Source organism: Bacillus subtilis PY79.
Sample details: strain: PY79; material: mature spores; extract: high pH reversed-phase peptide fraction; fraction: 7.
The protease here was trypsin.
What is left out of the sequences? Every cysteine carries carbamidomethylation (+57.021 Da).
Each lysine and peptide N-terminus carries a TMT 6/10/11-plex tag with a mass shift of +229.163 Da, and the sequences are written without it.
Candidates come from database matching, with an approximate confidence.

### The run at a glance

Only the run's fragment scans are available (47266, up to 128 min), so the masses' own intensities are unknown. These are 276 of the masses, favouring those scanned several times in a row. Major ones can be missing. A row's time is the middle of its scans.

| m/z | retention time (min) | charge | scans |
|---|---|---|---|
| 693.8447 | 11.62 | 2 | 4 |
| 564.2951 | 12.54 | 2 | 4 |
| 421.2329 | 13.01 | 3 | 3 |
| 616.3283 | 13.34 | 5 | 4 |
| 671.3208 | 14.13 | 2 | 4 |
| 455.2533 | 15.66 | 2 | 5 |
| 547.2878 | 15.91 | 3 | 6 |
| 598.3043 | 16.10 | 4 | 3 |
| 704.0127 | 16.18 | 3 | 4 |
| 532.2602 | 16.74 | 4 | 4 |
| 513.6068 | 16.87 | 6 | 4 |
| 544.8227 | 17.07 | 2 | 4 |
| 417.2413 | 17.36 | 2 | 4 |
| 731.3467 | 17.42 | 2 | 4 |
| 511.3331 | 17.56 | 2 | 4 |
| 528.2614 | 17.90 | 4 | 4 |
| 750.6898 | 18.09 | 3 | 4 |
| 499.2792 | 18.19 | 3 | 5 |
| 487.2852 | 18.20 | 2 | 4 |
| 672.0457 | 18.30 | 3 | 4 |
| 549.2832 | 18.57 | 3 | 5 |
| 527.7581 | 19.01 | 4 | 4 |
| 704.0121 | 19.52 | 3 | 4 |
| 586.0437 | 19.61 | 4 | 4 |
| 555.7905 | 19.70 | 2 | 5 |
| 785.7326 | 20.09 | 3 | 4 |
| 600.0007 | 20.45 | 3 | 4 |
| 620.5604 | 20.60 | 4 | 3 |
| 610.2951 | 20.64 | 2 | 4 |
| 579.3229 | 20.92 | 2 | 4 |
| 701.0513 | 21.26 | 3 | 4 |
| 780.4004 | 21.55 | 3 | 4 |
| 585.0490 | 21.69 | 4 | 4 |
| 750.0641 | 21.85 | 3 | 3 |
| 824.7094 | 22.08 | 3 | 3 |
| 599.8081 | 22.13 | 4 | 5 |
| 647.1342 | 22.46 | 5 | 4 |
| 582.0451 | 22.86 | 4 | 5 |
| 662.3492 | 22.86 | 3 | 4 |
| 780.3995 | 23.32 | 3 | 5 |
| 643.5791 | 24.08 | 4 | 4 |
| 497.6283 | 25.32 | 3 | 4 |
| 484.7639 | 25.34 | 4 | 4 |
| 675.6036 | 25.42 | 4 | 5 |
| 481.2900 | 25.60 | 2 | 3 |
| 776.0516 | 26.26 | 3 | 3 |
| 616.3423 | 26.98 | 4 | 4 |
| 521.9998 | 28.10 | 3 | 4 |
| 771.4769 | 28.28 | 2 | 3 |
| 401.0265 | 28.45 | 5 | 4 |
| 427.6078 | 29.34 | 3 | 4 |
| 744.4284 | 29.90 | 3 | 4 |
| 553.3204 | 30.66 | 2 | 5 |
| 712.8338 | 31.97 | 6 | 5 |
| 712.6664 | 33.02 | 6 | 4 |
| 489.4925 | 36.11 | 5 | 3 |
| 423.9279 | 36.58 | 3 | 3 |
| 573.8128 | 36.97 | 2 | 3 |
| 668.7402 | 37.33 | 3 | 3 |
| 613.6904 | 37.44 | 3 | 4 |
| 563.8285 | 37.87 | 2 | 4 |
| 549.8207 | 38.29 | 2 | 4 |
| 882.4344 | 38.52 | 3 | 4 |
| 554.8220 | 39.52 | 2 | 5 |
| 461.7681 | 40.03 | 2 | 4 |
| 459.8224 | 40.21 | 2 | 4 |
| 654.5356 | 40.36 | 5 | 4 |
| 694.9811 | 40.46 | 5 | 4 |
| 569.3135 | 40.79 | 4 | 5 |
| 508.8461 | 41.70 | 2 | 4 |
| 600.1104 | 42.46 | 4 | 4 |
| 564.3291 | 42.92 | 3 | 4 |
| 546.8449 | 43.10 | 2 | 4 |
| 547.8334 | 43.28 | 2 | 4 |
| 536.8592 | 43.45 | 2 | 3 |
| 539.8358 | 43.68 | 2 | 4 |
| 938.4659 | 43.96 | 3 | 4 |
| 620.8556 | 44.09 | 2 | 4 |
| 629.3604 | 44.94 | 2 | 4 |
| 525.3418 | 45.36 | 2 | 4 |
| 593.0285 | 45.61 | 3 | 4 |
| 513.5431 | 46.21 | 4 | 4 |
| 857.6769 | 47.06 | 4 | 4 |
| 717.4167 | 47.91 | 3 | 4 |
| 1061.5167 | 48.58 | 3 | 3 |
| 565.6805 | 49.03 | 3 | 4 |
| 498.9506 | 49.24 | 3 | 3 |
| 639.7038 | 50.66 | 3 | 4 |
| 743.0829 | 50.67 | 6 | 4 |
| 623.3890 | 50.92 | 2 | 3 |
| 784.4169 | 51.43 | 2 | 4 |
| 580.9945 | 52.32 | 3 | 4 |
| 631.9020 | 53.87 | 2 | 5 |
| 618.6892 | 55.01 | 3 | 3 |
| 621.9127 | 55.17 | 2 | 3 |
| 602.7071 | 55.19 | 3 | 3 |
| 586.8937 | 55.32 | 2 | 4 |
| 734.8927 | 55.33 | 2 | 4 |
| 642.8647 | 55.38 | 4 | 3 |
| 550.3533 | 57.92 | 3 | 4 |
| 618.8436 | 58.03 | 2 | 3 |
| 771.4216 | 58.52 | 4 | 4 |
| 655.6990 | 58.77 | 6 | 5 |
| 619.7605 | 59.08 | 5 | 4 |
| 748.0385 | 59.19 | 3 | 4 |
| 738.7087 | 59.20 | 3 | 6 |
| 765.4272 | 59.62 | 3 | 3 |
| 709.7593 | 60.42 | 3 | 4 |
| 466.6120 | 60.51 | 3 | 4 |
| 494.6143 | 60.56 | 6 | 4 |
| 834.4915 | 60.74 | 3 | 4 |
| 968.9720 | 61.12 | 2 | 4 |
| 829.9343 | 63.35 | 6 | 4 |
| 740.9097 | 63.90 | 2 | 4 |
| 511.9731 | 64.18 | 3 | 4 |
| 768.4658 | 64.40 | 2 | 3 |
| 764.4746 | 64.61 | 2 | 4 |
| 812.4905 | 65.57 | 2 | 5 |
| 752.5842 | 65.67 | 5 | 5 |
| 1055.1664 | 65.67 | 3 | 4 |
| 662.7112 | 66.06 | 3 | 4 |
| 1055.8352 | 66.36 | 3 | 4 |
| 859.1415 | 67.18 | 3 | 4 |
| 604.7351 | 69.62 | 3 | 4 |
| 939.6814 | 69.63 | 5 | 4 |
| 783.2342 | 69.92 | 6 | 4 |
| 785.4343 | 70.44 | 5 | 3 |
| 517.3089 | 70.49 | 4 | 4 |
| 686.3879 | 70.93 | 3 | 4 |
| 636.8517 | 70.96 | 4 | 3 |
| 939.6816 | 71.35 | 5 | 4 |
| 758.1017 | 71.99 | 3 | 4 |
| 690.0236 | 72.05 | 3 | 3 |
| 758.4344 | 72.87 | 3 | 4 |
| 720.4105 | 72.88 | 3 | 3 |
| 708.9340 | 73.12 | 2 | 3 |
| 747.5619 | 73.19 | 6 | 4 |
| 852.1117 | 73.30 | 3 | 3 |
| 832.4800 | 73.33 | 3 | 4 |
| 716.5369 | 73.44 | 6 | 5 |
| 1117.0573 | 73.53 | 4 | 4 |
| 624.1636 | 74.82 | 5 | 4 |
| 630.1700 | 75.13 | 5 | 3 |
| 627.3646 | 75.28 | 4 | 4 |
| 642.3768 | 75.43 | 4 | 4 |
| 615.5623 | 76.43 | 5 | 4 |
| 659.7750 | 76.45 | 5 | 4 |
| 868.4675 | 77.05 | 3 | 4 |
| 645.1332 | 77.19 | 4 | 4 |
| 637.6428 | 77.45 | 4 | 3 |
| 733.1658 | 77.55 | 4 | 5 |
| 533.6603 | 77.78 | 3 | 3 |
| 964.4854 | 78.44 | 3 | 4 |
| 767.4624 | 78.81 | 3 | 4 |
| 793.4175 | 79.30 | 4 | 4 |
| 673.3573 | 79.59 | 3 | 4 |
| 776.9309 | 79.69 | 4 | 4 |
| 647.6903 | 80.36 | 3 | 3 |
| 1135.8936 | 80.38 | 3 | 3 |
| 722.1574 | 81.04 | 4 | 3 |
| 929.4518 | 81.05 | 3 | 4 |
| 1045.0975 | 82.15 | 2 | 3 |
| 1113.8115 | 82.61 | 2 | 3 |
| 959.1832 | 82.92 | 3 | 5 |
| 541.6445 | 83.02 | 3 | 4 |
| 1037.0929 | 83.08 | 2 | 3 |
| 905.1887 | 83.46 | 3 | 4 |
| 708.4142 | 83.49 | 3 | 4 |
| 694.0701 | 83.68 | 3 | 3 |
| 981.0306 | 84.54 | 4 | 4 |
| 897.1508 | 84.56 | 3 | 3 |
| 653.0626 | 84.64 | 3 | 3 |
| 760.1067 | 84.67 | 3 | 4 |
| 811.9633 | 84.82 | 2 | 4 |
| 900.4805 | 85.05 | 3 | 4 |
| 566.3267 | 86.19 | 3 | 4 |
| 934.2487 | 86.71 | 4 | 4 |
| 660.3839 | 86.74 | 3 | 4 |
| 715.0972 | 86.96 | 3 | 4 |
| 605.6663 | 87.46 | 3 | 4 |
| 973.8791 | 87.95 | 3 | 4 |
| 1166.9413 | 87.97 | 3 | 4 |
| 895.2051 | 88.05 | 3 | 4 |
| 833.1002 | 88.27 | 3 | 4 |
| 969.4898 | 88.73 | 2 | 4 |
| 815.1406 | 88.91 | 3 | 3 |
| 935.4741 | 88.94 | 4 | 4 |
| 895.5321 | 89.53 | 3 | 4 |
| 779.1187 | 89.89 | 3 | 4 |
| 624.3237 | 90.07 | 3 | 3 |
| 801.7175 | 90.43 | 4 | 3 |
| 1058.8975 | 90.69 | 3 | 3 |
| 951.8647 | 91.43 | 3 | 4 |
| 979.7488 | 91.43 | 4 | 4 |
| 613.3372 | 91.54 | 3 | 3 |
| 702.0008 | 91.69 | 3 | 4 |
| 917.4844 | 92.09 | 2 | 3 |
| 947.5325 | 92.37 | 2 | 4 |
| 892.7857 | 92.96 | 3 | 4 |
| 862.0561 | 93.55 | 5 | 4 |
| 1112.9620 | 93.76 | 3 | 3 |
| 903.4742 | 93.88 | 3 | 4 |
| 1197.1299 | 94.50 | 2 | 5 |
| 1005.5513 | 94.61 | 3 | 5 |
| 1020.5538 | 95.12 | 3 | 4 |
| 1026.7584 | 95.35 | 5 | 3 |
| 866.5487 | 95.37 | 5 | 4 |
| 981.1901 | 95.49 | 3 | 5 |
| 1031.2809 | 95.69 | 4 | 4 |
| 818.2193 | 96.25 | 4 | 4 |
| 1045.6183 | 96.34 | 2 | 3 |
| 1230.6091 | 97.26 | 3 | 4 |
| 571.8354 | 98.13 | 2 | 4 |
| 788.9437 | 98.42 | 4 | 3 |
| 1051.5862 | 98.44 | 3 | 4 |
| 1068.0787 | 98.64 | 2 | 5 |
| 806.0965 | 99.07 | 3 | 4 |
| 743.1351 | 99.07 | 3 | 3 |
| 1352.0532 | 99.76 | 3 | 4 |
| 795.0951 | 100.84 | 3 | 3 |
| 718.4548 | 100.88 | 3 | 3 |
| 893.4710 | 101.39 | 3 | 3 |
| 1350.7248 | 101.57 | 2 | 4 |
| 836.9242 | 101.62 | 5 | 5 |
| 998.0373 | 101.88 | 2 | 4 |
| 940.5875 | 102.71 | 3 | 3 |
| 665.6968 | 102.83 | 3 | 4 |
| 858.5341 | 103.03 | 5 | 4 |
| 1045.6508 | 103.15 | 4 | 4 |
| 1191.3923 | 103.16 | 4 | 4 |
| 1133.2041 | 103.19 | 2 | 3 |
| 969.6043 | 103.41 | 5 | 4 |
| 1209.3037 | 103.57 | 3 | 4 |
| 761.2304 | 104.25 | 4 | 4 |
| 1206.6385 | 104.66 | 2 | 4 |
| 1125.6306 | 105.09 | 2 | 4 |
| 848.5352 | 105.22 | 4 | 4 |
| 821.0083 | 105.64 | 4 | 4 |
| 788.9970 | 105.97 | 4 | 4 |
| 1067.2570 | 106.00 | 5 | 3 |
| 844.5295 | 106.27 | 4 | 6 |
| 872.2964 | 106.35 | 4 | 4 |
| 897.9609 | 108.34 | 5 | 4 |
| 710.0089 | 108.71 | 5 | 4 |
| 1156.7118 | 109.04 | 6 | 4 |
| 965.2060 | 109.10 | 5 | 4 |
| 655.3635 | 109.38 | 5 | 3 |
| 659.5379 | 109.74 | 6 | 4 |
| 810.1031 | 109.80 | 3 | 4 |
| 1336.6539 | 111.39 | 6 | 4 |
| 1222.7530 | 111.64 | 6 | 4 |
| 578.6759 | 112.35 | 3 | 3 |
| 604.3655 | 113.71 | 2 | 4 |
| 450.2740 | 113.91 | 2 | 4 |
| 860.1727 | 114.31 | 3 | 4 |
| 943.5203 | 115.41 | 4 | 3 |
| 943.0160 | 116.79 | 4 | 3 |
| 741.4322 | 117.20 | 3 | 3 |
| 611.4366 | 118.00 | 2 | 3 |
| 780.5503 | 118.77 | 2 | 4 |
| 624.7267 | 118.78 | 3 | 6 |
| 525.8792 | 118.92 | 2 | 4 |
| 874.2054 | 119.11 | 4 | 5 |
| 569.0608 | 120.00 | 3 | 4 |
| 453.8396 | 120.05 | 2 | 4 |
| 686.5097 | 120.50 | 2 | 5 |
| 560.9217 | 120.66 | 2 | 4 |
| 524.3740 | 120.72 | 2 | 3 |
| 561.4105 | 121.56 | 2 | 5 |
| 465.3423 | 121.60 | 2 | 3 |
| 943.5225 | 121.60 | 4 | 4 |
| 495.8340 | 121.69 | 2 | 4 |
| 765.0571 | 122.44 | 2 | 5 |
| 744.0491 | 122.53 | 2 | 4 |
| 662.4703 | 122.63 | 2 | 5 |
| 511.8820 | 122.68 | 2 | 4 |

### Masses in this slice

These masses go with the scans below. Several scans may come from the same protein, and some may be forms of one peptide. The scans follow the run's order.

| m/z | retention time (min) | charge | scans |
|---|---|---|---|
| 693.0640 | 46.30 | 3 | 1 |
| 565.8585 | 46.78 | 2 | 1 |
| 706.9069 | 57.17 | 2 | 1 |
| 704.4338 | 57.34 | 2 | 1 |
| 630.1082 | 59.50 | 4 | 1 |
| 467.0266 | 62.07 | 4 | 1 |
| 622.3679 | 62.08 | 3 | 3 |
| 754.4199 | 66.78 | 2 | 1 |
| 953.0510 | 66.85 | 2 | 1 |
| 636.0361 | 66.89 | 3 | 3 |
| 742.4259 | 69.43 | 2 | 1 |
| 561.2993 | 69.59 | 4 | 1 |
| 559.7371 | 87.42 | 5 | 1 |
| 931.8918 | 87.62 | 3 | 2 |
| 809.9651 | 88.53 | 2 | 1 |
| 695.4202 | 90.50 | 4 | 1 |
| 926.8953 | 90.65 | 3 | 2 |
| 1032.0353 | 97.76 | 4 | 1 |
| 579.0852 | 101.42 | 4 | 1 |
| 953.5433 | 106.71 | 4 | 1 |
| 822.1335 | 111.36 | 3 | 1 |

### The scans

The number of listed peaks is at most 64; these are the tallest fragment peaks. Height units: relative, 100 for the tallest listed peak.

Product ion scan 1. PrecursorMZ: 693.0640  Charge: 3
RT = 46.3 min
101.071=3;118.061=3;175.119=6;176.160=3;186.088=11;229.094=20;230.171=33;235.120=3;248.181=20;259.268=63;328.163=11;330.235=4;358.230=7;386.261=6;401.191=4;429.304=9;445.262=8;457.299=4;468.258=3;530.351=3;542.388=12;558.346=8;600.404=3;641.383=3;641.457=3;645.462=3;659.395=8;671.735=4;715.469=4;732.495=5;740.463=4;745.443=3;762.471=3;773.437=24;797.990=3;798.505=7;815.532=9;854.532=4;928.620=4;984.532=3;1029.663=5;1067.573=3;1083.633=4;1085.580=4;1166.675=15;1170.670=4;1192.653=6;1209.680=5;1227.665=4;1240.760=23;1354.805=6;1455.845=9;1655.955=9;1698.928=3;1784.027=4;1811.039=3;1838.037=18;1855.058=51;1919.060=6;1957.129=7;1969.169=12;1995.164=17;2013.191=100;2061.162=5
Rank 1: QSITNPNTIM(ox)SIKR
Estimated probability: 90%
Peak annotations:
mz,ion
101.071,immonium Q
175.119,y1+
230.171,cleaved tag
330.235,a1+
358.230,b1+
445.262,b2+
530.351,a3+
558.346,b3+
641.383,b4-H2O+
645.462,y3+
659.395,b4+
671.735,precursor-CH4SO+++
715.469,y4-NH3+
732.495,y4+
745.443,a5+
773.437,b5+
815.532,y5-CH4SO+
928.620,y6-CH4SO+
984.532,b7+
1029.663,y7-CH4SO+
1067.573,b8-H2O+
1085.580,b8+
1240.760,y9-CH4SO+
1354.805,y10-CH4SO+
1455.845,y11-CH4SO+

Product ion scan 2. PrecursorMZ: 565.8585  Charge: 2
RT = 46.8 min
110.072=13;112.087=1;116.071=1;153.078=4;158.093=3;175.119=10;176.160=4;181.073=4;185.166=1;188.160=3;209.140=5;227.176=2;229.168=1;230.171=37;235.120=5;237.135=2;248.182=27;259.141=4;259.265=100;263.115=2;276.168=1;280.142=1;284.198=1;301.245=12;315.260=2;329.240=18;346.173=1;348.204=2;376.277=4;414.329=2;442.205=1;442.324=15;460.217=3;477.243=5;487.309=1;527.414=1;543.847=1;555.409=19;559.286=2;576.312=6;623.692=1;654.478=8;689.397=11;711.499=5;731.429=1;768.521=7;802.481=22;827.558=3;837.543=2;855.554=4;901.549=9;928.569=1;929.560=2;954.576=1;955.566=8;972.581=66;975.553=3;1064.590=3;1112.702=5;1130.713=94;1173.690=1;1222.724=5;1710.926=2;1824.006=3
Rank 1: VILVGGSTR
Estimated probability: 99%
Peak annotations:
mz,ion
112.087,immonium R-NH3
158.093,y1-NH3+
175.119,y1+
230.171,cleaved tag
259.141,y2-NH3+
276.168,y2+
301.245,a1+
329.240,b1+
346.173,y3-NH3+
414.329,a2+
442.324,b2+
460.217,y5-NH3+
477.243,y5+
527.414,a3+
555.409,b3+
559.286,y6-NH3+
576.312,y6+
654.478,b4+
689.397,y7+
711.499,b5+
768.521,b6+
802.481,y8+
827.558,a7+
837.543,b7-H2O+
855.554,b7+
1130.713,precursor+

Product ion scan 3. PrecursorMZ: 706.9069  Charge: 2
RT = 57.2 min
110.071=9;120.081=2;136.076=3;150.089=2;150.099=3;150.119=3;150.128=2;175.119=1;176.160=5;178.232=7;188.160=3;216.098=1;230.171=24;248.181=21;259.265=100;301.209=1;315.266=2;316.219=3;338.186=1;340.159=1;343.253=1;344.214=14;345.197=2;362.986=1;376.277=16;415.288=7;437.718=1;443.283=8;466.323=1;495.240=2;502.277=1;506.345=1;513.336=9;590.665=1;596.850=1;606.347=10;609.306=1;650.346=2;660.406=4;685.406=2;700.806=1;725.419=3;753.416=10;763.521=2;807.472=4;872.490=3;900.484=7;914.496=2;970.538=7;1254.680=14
Rank 1: NVYFFHK
Estimated probability: 99%
Peak annotations:
mz,ion
110.071,immonium H
120.081,immonium F
136.076,immonium Y
230.171,cleaved tag
316.219,a1+
344.214,b1+
376.277,y1+
415.288,a2+
443.283,b2+
513.336,y2+
606.347,b3+
660.406,y3+
725.419,a4+
753.416,b4+
807.472,y4+
872.490,a5+
900.484,b5+
970.538,y5+

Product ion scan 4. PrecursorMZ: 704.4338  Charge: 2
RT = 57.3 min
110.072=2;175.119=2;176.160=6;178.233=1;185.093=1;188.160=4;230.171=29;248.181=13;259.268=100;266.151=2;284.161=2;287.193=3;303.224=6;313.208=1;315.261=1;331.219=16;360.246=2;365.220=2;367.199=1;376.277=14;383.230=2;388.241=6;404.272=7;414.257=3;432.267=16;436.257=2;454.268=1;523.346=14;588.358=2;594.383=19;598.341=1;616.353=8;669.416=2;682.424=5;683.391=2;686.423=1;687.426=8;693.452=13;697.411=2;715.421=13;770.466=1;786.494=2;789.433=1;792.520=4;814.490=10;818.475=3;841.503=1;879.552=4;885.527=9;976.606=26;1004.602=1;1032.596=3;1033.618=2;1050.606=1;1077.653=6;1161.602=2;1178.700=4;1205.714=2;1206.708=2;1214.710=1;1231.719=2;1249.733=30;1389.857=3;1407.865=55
Rank 1: TTPSVVAFK
Estimated probability: 99%
Peak annotations:
mz,ion
230.171,cleaved tag
266.151,int PSV-H2O
284.161,int PSV
303.224,a1+
331.219,b1+
376.277,y1+
383.230,int PSVV
404.272,a2+
414.257,b2-H2O+
432.267,b2+
454.268,int PSVVA
523.346,y2+
588.358,a4+
594.383,y3+
598.341,b4-H2O+
616.353,b4+
687.426,a5+
693.452,y4+
697.411,b5-H2O+
715.421,b5+
786.494,a6+
792.520,y5+
814.490,b6+
879.552,y6+
885.527,b7+
976.606,y7+
1004.602,a8+
1032.596,b8+
1077.653,y8+
1407.865,precursor+

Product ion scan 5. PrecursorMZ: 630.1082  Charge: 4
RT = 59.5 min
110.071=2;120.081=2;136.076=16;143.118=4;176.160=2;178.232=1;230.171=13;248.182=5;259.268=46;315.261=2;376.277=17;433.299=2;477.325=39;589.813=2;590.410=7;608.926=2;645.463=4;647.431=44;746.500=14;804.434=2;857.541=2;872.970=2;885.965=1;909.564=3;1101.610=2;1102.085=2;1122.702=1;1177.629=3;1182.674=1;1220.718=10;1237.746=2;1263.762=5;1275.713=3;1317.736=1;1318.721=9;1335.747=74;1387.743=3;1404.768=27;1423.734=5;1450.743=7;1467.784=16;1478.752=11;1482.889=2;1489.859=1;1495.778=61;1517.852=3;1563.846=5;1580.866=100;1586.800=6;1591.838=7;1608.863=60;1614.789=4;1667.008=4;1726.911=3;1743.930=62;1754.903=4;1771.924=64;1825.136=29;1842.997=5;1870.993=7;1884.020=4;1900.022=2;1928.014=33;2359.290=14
Rank 1: KTNFRDDCLYVGITK
Estimated probability: 99%
Peak annotations:
mz,ion
120.081,immonium F
136.076,immonium Y
230.171,cleaved tag
376.277,y1+
477.325,y2+
590.410,y3+
647.431,y4+
746.500,y5+
909.564,y6+
1182.674,y8+
1220.718,b6+
1317.736,b7-H2O+
1318.721,b7-NH3+
1335.747,b7+
1467.784,a8+
1478.752,b8-NH3+
1495.778,b8+
1580.866,a9+
1591.838,b9-NH3+
1608.863,b9+
1743.930,a10+
1754.903,b10-NH3+
1771.924,b10+
1842.997,a11+
1870.993,b11+
1900.022,a12+
1928.014,b12+

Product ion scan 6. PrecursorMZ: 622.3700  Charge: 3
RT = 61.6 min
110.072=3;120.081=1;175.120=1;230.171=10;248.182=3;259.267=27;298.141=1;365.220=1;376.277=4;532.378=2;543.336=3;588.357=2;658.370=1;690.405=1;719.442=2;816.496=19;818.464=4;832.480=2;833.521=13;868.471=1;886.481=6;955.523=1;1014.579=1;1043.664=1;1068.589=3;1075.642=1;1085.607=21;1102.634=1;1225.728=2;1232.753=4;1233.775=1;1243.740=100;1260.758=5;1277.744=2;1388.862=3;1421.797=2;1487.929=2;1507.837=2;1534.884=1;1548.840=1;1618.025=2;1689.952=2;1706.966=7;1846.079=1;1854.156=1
Rank 1: TLGSPFVLSSDRK
Estimated probability: 90%
Peak annotations:
mz,ion
120.081,immonium F
230.171,cleaved tag
376.277,y1+
532.378,y2+
588.357,b4+
832.480,b6+
1277.744,y9+
1421.797,y11+
1534.884,y12+

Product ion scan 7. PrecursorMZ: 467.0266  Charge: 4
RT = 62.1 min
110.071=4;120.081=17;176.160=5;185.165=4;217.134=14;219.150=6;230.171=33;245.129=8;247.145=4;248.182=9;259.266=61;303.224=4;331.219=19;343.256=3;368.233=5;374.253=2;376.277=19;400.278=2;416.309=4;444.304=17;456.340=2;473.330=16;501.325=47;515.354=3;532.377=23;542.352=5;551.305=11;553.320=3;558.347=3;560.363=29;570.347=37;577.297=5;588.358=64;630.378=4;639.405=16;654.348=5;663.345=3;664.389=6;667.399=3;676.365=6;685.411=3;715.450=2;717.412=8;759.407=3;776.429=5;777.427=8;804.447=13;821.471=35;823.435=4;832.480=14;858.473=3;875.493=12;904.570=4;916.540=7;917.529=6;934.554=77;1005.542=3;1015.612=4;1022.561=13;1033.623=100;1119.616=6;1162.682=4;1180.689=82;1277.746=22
The same neutral mass as scan 6, in a different charge state. The peaks in common include scan 6's b4+, b6+, y1+, y2+ and y9+.
Rank 1: TLGSPFVLSSDRK
Estimated probability: 99%
Peak annotations:
mz,ion
120.081,immonium F
217.134,int PF-CO
219.150,int FV-CO
230.171,cleaved tag
245.129,int PF
247.145,int FV
303.224,a1+
331.219,b1+
376.277,y1+
416.309,a2+
444.304,b2+
473.330,a3+
501.325,b3+
515.354,y2-NH3+
532.377,y2+
560.363,a4+
570.347,b4-H2O+
588.358,b4+
630.378,y3-NH3+
667.399,b5-H2O+
685.411,b5+
717.412,y4-NH3+
804.447,y5-NH3+
821.471,y5+
832.480,b6+
916.540,y6-H2O+
917.529,y6-NH3+
934.554,y6+
1015.612,y7-H2O+
1033.623,y7+
1162.682,y8-H2O+
1180.689,y8+
1277.746,y9+

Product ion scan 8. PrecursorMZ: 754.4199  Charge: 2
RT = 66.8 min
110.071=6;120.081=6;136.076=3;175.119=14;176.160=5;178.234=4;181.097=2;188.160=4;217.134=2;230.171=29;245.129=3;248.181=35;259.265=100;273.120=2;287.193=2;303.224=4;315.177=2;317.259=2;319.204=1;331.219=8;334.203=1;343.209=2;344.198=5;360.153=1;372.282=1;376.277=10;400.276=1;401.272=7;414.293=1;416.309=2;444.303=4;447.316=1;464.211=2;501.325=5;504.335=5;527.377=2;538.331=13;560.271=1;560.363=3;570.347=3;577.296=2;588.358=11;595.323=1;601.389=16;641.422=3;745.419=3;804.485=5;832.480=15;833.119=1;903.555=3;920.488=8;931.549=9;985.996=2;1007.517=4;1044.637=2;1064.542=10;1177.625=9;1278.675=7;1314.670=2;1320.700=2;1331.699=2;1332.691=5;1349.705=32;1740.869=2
Compared with scan 7, the neutral mass is about 357.25 Da lighter. Shared peaks include scan 7's b1+, b2+, b3+, b4+ and b6+. Shifted by that mass: scan 7's y2+ to 175.119 (y1+ here), y5+ to 464.211 (y4+ here), y6+ to 577.296 (y5+ here), y9+ to 920.488 (y8+ here).
Rank 1: TLGSPFVLSSDR
Estimated probability: 99%
Peak annotations:
mz,ion
120.081,immonium F
175.119,y1+
230.171,cleaved tag
273.120,y2-NH3+
303.224,a1+
331.219,b1+
344.198,int PFV
360.153,y3-NH3+
416.309,a2+
444.303,b2+
464.211,y4+
501.325,b3+
560.271,y5-NH3+
560.363,a4+
570.347,b4-H2O+
577.296,y5+
588.358,b4+
745.419,precursor-H2O++
804.485,a6+
832.480,b6+
903.555,a7+
920.488,y8+
931.549,b7+
1007.517,y9+
1044.637,b8+
1064.542,y10+
1177.625,y11+

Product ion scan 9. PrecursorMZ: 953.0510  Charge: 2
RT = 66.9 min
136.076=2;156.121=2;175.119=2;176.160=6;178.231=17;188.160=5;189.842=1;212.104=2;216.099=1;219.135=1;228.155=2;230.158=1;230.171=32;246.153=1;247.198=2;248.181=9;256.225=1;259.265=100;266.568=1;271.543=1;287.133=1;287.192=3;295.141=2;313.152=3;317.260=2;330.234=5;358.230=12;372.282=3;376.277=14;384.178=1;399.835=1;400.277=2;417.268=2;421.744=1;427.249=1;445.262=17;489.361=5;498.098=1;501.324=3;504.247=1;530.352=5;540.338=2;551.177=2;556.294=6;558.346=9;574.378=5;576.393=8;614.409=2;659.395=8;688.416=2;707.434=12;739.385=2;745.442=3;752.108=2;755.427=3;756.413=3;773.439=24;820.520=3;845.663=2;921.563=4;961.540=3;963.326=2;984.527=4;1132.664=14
Relative to scan 1, the neutral mass is about 172.08 Da lighter. The peaks in common include scan 1's b1+, b2+, b3+, b4+, b5+ and b7+.
Rank 1: QSITNPNTIMSIK
Estimated probability: 99%
Peak annotations:
mz,ion
230.171,cleaved tag
295.141,int TNP-H2O
313.152,int TNP
330.234,a1+
358.230,b1+
376.277,y1+
417.268,a2+
427.249,b2-H2O+
445.262,b2+
489.361,y2+
530.352,a3+
540.338,b3-H2O+
558.346,b3+
576.393,y3+
659.395,b4+
707.434,y4+
745.442,a5+
755.427,b5-H2O+
756.413,b5-NH3+
773.439,b5+
820.520,y5+
921.563,y6+
984.527,b7+
1132.664,y8+

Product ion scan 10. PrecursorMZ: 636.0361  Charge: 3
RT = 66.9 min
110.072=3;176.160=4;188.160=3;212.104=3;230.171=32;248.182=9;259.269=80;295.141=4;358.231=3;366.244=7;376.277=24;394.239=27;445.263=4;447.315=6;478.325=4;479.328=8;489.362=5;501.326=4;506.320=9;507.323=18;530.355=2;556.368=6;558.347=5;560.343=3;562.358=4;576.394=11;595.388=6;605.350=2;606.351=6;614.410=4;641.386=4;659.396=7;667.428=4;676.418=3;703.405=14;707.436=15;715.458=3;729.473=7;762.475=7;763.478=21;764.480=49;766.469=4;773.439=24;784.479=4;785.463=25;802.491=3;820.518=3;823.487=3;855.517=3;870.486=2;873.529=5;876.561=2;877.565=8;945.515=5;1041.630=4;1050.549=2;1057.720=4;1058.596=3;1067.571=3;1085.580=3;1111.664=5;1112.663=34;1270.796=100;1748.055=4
Rank 1: QSITNPNTIMSIK isolated at M+1
Estimated probability: 99%
Peak annotations:
mz,ion
230.171,cleaved tag
358.231,b1+
376.277,y1+
445.263,b2+
489.362,y2+
530.355,a3+
558.347,b3+
576.394,y3+
641.386,b4-H2O+
659.396,b4+
707.436,y4+
773.439,b5+
820.518,y5+
870.486,b6+
1067.571,b8-H2O+
1085.580,b8+

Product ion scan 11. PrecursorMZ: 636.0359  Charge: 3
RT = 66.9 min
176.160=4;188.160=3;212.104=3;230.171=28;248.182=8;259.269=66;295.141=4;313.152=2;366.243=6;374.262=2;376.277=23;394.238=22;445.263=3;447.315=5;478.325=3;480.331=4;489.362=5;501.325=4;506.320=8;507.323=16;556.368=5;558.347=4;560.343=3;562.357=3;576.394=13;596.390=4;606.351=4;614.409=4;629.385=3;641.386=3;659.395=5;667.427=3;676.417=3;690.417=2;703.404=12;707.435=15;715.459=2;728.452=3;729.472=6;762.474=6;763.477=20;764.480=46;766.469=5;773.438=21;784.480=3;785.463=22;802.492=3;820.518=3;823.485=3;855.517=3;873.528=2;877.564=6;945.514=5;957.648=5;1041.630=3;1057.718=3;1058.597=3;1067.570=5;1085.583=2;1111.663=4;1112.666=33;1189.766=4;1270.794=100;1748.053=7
Rank 1: QSITNPNTIMSIK isolated at M+1
Estimated probability: 99%
Peak annotations:
mz,ion
230.171,cleaved tag
376.277,y1+
445.263,b2+
489.362,y2+
558.347,b3+
576.394,y3+
641.386,b4-H2O+
659.395,b4+
707.435,y4+
773.438,b5+
820.518,y5+
1067.570,b8-H2O+
1085.583,b8+

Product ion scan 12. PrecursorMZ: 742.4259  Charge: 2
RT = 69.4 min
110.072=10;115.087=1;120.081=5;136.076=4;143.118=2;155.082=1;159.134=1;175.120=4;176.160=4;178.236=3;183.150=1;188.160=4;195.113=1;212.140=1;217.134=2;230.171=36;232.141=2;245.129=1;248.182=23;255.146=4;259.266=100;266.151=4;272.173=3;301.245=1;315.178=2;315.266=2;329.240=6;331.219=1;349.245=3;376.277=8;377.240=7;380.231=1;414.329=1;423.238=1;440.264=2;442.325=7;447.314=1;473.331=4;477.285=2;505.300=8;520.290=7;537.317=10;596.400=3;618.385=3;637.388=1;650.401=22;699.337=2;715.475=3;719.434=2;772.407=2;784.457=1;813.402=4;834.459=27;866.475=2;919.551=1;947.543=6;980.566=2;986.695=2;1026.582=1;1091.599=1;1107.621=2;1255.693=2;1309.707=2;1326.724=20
Rank 1: FQLTDIPPAPR
Estimated probability: 99%
Peak annotations:
mz,ion
120.081,immonium F
175.120,y1+
230.171,cleaved tag
255.146,y2-NH3+
266.151,int PPA
272.173,y2+
349.245,a1+
377.240,b1+
423.238,y4-NH3+
440.264,y4+
505.300,b2+
520.290,y5-NH3+
537.317,y5+
618.385,b3+
650.401,y6+
719.434,b4+
834.459,b5+
866.475,y8+
919.551,a6+
947.543,b6+
1026.582,b7-H2O+
1107.621,y10+

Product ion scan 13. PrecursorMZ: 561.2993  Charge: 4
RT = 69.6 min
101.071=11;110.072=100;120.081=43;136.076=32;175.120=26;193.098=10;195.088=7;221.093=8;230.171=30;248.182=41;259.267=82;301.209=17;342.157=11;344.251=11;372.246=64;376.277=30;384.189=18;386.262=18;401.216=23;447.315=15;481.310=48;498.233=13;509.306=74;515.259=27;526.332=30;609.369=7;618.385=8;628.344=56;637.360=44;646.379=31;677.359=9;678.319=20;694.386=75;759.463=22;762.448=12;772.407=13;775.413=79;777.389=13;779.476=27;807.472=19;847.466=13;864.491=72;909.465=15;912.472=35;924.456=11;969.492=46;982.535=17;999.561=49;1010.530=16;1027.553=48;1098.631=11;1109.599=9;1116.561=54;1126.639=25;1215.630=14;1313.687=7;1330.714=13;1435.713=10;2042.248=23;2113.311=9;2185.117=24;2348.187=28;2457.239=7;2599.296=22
Rank 1: AAHQGIGYVFGHFINPER
Estimated probability: 99%
Peak annotations:
mz,ion
101.071,immonium Q
110.072,immonium H
120.081,immonium F
136.076,immonium Y
175.120,y1+
193.098,int GY-CO
195.088,int GH
221.093,int GY
230.171,cleaved tag
301.209,b1+
342.157,int FGH
344.251,a2+
372.246,b2+
384.189,y3-NH3+
401.216,y3+
481.310,a3+
498.233,y4-NH3+
509.306,b3+
515.259,y4+
609.369,a4+
628.344,y5+
637.360,b4+
677.359,b5-NH3+
694.386,b5+
775.413,y6+
779.476,a6+
807.472,b6+
847.466,b7-NH3+
864.491,b7+
912.472,y7+
969.492,y8+
999.561,a8+
1010.530,b8-NH3+
1027.553,b8+
1109.599,b9-NH3+
1116.561,y9+
1215.630,y10+
1313.687,b11-NH3+
1330.714,b11+
1435.713,y12+

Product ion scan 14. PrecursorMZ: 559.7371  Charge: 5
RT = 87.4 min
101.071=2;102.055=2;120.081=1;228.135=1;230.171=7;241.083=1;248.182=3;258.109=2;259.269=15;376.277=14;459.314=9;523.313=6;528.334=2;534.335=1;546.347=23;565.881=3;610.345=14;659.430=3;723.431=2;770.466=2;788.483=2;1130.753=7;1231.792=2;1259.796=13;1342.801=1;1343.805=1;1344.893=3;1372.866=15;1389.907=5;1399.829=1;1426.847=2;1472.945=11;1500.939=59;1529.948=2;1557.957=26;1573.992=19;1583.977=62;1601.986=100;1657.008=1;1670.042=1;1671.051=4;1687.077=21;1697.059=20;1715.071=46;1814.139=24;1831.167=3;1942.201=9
Rank 1: AKKDELQTIVQELSM(ox)K isolated at M+1
Estimated probability: 99%
Peak annotations:
mz,ion
101.071,immonium Q
102.055,immonium E
228.135,int VQ
230.171,cleaved tag
258.109,int QE
376.277,y1+
459.314,y2-CH4SO+
523.313,y2+
546.347,y3-CH4SO+
565.881,b4++
610.345,y3+
659.430,y4-CH4SO+
723.431,y4+
1130.753,b4+
1259.796,b5+
1472.945,a7+
1500.939,b7+
1573.992,a8+
1583.977,b8-H2O+
1601.986,b8+
1687.077,a9+
1697.059,b9-H2O+
1715.071,b9+
1814.139,b10+
1942.201,b11+

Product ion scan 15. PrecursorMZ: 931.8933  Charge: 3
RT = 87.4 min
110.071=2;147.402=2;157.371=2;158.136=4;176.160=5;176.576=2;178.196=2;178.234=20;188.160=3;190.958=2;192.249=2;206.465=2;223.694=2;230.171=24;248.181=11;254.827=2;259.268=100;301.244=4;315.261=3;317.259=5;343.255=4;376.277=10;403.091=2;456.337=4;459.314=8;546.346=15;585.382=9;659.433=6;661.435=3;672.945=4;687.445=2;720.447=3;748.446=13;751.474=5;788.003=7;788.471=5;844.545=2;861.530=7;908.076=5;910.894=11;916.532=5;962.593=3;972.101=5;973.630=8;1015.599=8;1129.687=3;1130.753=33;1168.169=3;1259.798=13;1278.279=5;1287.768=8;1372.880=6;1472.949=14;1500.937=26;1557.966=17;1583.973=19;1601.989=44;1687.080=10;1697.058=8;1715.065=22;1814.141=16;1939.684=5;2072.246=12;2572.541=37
Rank 1: AKKDELQTIVQELSM(ox)K
Estimated probability: 98%
Peak annotations:
mz,ion
230.171,cleaved tag
376.277,y1+
459.314,y2-CH4SO+
546.346,y3-CH4SO+
659.433,y4-CH4SO+
788.471,y5-CH4SO+
916.532,y6-CH4SO+
962.593,b11-H2O++
1015.599,y7-CH4SO+
1130.753,b4+
1259.798,b5+
1372.880,b6+
1472.949,a7+
1500.937,b7+
1583.973,b8-H2O+
1601.989,b8+
1687.080,a9+
1697.058,b9-H2O+
1715.065,b9+
1814.141,b10+

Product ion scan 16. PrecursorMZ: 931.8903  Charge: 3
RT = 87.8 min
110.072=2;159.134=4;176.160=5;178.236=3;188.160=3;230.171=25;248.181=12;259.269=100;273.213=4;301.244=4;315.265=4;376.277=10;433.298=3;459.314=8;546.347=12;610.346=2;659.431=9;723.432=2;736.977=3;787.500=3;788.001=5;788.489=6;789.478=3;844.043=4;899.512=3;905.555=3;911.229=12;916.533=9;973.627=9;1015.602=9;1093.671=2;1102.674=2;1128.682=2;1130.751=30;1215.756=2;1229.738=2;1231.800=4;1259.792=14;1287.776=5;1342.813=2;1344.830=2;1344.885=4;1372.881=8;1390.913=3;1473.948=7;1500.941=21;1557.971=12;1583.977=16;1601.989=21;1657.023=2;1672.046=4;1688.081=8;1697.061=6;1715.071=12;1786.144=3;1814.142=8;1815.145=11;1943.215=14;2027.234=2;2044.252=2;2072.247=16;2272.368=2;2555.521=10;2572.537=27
The same precursor as scan 15 and at about the same time. Recurring here: that scan's b4+, b5+, b6+, b7+, b8+, b9+, b10+ and y1+.
Rank 1: AKKDELQTIVQELSM(ox)K
Estimated probability: 99%
Peak annotations:
mz,ion
230.171,cleaved tag
273.213,a1+
376.277,y1+
459.314,y2-CH4SO+
546.347,y3-CH4SO+
610.346,y3+
659.431,y4-CH4SO+
723.432,y4+
916.533,y6-CH4SO+
1015.602,y7-CH4SO+
1128.682,y8-CH4SO+
1130.751,b4+
1229.738,y9-CH4SO+
1231.800,a5+
1259.792,b5+
1344.885,a6+
1372.881,b6+
1500.941,b7+
1583.977,b8-H2O+
1601.989,b8+
1697.061,b9-H2O+
1715.071,b9+
1786.144,a10+
1814.142,b10+
1815.145,b10+ isotope

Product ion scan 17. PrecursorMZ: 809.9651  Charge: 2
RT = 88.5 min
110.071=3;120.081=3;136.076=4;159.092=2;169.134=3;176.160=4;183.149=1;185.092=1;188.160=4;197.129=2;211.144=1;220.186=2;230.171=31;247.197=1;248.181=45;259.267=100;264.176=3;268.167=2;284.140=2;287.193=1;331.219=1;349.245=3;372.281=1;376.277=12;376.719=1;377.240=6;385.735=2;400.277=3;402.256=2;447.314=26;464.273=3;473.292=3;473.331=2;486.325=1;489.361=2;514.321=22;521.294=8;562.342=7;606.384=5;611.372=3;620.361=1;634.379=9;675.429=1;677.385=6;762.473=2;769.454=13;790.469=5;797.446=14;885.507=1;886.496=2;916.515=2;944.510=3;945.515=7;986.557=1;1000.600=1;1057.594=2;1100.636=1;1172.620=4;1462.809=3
Rank 1: FSGLYFLN(deam)AK
Estimated probability: 99%
Peak annotations:
mz,ion
120.081,immonium F
136.076,immonium Y
230.171,cleaved tag
349.245,a1+
376.277,y1+
377.240,b1+
447.314,y2+
464.273,b2+
521.294,b3+
562.342,y3+
606.384,a4+
634.379,b4+
675.429,y4+
797.446,b5+
916.515,a6+
944.510,b6+
1057.594,b7+
1172.620,b8+

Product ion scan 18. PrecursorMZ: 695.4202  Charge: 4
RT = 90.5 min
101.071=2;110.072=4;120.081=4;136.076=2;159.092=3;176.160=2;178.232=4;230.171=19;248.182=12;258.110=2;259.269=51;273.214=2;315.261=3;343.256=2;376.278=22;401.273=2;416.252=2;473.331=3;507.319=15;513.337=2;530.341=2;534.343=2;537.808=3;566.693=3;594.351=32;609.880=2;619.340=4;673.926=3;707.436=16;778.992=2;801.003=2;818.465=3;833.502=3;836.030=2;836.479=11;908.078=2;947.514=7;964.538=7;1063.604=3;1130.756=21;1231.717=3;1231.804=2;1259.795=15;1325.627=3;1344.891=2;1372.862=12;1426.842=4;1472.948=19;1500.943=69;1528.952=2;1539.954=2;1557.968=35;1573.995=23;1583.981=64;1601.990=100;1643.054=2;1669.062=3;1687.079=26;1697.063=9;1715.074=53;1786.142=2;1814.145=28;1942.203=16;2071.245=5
Rank 1: AKKDELQTIVQELSMK isolated at M+1
Estimated probability: 99%
Peak annotations:
mz,ion
101.071,immonium Q
230.171,cleaved tag
258.110,int QE
273.214,a1+
376.278,y1+
507.319,y2+
594.351,y3+
707.436,y4+
818.465,y5-H2O+
836.479,y5+
947.514,y6-NH3+
964.538,y6+
1063.604,y7+
1130.756,b4+
1231.804,a5+
1259.795,b5+
1472.948,a7+
1500.943,b7+
1573.995,a8+
1583.981,b8-H2O+
1601.990,b8+
1687.079,a9+
1697.063,b9-H2O+
1715.074,b9+
1786.142,a10+
1814.145,b10+
1942.203,b11+
2071.245,b12+

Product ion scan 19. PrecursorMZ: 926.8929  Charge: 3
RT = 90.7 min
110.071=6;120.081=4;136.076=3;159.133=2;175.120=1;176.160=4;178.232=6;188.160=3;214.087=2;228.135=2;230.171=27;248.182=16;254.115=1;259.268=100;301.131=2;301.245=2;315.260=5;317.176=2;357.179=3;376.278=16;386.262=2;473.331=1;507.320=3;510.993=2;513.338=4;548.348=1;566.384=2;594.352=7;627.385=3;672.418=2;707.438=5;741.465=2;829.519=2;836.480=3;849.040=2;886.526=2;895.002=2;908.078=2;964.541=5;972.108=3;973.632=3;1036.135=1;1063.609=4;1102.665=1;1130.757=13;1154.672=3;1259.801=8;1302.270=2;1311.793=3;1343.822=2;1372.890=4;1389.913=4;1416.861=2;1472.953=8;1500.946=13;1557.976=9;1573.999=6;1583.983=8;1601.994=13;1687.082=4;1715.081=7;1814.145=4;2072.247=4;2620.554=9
Rank 1: AKKDELQTIVQELSMK isolated at M+1
Estimated probability: 99%
Peak annotations:
mz,ion
230.171,cleaved tag
357.179,int VQE
376.278,y1+
507.320,y2+
594.352,y3+
707.438,y4+
836.480,y5+
849.040,b9-H2O++
964.541,y6+
1036.135,b12++
1063.609,y7+
1130.757,b4+
1259.801,b5+
1372.890,b6+
1472.953,a7+
1500.946,b7+
1573.999,a8+
1583.983,b8-H2O+
1601.994,b8+
1687.082,a9+
1715.081,b9+
1814.145,b10+

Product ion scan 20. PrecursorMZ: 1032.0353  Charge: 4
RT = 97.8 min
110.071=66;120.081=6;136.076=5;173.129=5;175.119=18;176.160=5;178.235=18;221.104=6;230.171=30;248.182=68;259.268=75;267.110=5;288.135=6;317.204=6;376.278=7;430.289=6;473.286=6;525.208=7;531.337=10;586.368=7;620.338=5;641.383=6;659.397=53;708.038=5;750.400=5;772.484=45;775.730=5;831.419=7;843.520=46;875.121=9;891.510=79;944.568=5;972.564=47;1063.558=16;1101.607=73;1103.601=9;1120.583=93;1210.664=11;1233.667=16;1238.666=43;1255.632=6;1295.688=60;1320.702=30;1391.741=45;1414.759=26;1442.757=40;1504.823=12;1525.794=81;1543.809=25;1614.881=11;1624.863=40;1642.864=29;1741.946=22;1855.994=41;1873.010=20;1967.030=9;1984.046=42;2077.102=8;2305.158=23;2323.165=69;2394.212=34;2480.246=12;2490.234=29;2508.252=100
Rank 1: SLTQLAEEHGFTVVNQHSDANIIASIGGDGTFLQAVR
Estimated probability: 99%
Peak annotations:
mz,ion
110.071,immonium H
120.081,immonium F
175.119,y1+
230.171,cleaved tag
267.110,int EH
317.204,b1+
430.289,b2+
473.286,y4+
531.337,b3+
586.368,y5+
641.383,b4-H2O+
659.397,b4+
772.484,b5+
843.520,b6+
891.510,y8+
944.568,a7+
972.564,b7+
1063.558,y10+
1101.607,b8+
1120.583,y11+
1210.664,a9+
1233.667,y12+
1238.666,b9+
1295.688,b10+
1320.702,y13+
1391.741,y14+
1414.759,a11+
1442.757,b11+
1504.823,y15+
1525.794,b12-H2O+
1543.809,b12+
1614.881,a13+
1624.863,b13-H2O+
1642.864,b13+
1741.946,b14+
1855.994,b15+
1967.030,b16-NH3+
1984.046,b16+
2305.158,b19-H2O+
2323.165,b19+
2394.212,b20+
2480.246,a21+
2490.234,b21-H2O+
2508.252,b21+

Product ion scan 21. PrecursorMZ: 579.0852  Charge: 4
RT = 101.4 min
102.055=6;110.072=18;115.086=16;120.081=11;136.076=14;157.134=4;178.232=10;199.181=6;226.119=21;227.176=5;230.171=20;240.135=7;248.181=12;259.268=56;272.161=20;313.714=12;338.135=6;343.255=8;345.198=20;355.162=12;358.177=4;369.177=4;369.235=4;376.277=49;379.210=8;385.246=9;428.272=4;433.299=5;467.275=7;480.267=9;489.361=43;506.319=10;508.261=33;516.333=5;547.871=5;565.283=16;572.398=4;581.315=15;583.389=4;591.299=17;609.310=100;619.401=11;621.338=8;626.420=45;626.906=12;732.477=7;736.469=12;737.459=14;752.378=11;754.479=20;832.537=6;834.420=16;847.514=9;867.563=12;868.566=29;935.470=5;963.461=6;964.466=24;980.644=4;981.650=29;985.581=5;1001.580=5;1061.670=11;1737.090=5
Rank 1: DYTPQEVSAIILQHLK
Estimated probability: 99%
Peak annotations:
mz,ion
102.055,immonium E
110.072,immonium H
136.076,immonium Y
199.181,int II-CO
226.119,int PQ
227.176,int II
230.171,cleaved tag
272.161,int SAI
313.714,y3++
345.198,b1+
355.162,int PQE
376.277,y1+
379.210,int LQH
385.246,int SAII
480.267,a2+
489.361,y2+
508.261,b2+
581.315,a3+
591.299,b3-H2O+
609.310,b3+
626.420,y3+
736.469,y4-H2O+
737.459,y4-NH3+
754.479,y4+
834.420,b5+
867.563,y5+
935.470,a6+
963.461,b6+
980.644,y6+

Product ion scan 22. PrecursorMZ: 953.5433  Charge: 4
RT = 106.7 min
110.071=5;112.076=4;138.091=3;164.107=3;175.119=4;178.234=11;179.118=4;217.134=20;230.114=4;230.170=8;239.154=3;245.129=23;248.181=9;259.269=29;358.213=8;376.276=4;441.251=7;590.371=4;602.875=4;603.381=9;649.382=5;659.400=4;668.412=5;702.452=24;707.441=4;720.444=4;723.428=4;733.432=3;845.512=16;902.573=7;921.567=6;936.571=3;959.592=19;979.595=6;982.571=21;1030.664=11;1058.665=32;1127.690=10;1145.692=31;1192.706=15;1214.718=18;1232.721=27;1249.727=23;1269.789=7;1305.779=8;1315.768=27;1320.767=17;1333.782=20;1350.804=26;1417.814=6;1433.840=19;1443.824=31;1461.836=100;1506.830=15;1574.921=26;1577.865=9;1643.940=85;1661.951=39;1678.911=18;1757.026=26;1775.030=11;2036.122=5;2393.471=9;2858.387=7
Rank 1: KDLSGVSSTQISLPFITAGEAGPLHLELTLTR isolated at M+1
Estimated probability: 99%
Peak annotations:
mz,ion
110.071,immonium H
175.119,y1+
217.134,int PF-CO
230.114,int TQ
230.170,cleaved tag
245.129,int PF
358.213,int LPF
603.381,y5+
702.452,b2+
845.512,y7+
902.573,b4+
959.592,b5+
982.571,y8+
1030.664,a6+
1058.665,b6+
1127.690,b7-H2O+
1145.692,b7+
1192.706,y10+
1214.718,b8-H2O+
1232.721,b8+
1249.727,y11+
1305.779,a9+
1315.768,b9-H2O+
1320.767,y12+
1333.782,b9+
1433.840,a10+
1443.824,b10-H2O+
1461.836,b10+
1506.830,y14+
1574.921,b11+
1577.865,y15+
1643.940,b12-H2O+
1661.951,b12+
1678.911,y16+
1757.026,b13-H2O+
1775.030,b13+
2036.122,y19+

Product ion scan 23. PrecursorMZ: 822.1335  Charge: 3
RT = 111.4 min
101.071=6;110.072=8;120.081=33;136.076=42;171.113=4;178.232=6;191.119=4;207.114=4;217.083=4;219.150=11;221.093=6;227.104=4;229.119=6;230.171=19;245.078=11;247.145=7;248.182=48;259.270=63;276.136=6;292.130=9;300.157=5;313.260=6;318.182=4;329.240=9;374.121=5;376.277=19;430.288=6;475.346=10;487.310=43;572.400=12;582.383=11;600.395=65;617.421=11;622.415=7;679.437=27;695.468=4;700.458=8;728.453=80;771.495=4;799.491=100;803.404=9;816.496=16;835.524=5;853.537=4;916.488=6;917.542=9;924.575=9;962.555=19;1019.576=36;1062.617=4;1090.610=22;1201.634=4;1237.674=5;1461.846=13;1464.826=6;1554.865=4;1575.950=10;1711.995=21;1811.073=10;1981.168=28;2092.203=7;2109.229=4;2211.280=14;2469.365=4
Rank 1: AAPLIGTAPELWVLGLGENSAR
Estimated probability: 90%
Peak annotations:
mz,ion
230.171,cleaved tag
582.383,b4+
695.468,b5+
803.404,y8+
835.524,b7-H2O+
853.537,b7+
916.488,y9+
924.575,b8+
1201.634,y11+

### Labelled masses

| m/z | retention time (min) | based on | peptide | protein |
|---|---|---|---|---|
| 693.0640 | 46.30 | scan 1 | QSITNPNTIM(ox)SIKR | dnaK |
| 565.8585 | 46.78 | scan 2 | VILVGGSTR | dnaK |
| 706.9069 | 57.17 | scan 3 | NVYFFHK | nadK2 |
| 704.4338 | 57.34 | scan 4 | TTPSVVAFK | dnaK |
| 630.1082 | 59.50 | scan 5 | KTNFRDDCLYVGITK | nadK2 |
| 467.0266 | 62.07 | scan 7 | TLGSPFVLSSDRK | nadK2 |
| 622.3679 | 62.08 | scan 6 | TLGSPFVLSSDRK | nadK2 |
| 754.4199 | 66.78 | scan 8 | TLGSPFVLSSDR | nadK2 |
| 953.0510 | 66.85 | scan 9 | QSITNPNTIMSIK | dnaK |
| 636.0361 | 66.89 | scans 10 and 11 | QSITNPNTIMSIK isolated at M+1 | dnaK |
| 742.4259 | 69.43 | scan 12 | FQLTDIPPAPR | dnaK |
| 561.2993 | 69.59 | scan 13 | AAHQGIGYVFGHFINPER | yceB |
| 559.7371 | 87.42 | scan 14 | AKKDELQTIVQELSM(ox)K isolated at M+1 | dnaK |
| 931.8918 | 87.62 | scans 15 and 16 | AKKDELQTIVQELSM(ox)K | dnaK |
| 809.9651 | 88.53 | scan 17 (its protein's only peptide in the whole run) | FSGLYFLN(deam)AK | kinD (rests on one peptide) |
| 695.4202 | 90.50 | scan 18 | AKKDELQTIVQELSMK isolated at M+1 | dnaK |
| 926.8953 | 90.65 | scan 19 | AKKDELQTIVQELSMK isolated at M+1 | dnaK |
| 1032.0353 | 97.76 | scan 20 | SLTQLAEEHGFTVVNQHSDANIIASIGGDGTFLQAVR | nadK2 |
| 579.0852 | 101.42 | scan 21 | DYTPQEVSAIILQHLK | dnaK |
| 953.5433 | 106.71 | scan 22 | KDLSGVSSTQISLPFITAGEAGPLHLELTLTR isolated at M+1 | dnaK |
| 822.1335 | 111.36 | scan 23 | AAPLIGTAPELWVLGLGENSAR | yceB |

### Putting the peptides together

- Scans 1, 2, 4, 9, 10, 11, 12, 14, 15, 16, 18, 19, 21 and 22: 8 peptides of Chaperone protein DnaK (dnaK, P17820). These scans cover residues 35-43, 56-69, 83-98, 241-272, 307-315, 427-437 and 556-571 of its 611 residues.
- Scans 3, 5, 6, 7, 8 and 20: 5 peptides of NAD kinase 2 (nadK2, O34934). These scans cover residues 7-13, 24-75 and 197-209 of its 267 residues.
- Scans 13 and 23: 2 peptides of Uncharacterized protein YceB (yceB, O34504). These scans cover residues 157-178 and 180-197 of its 331 residues.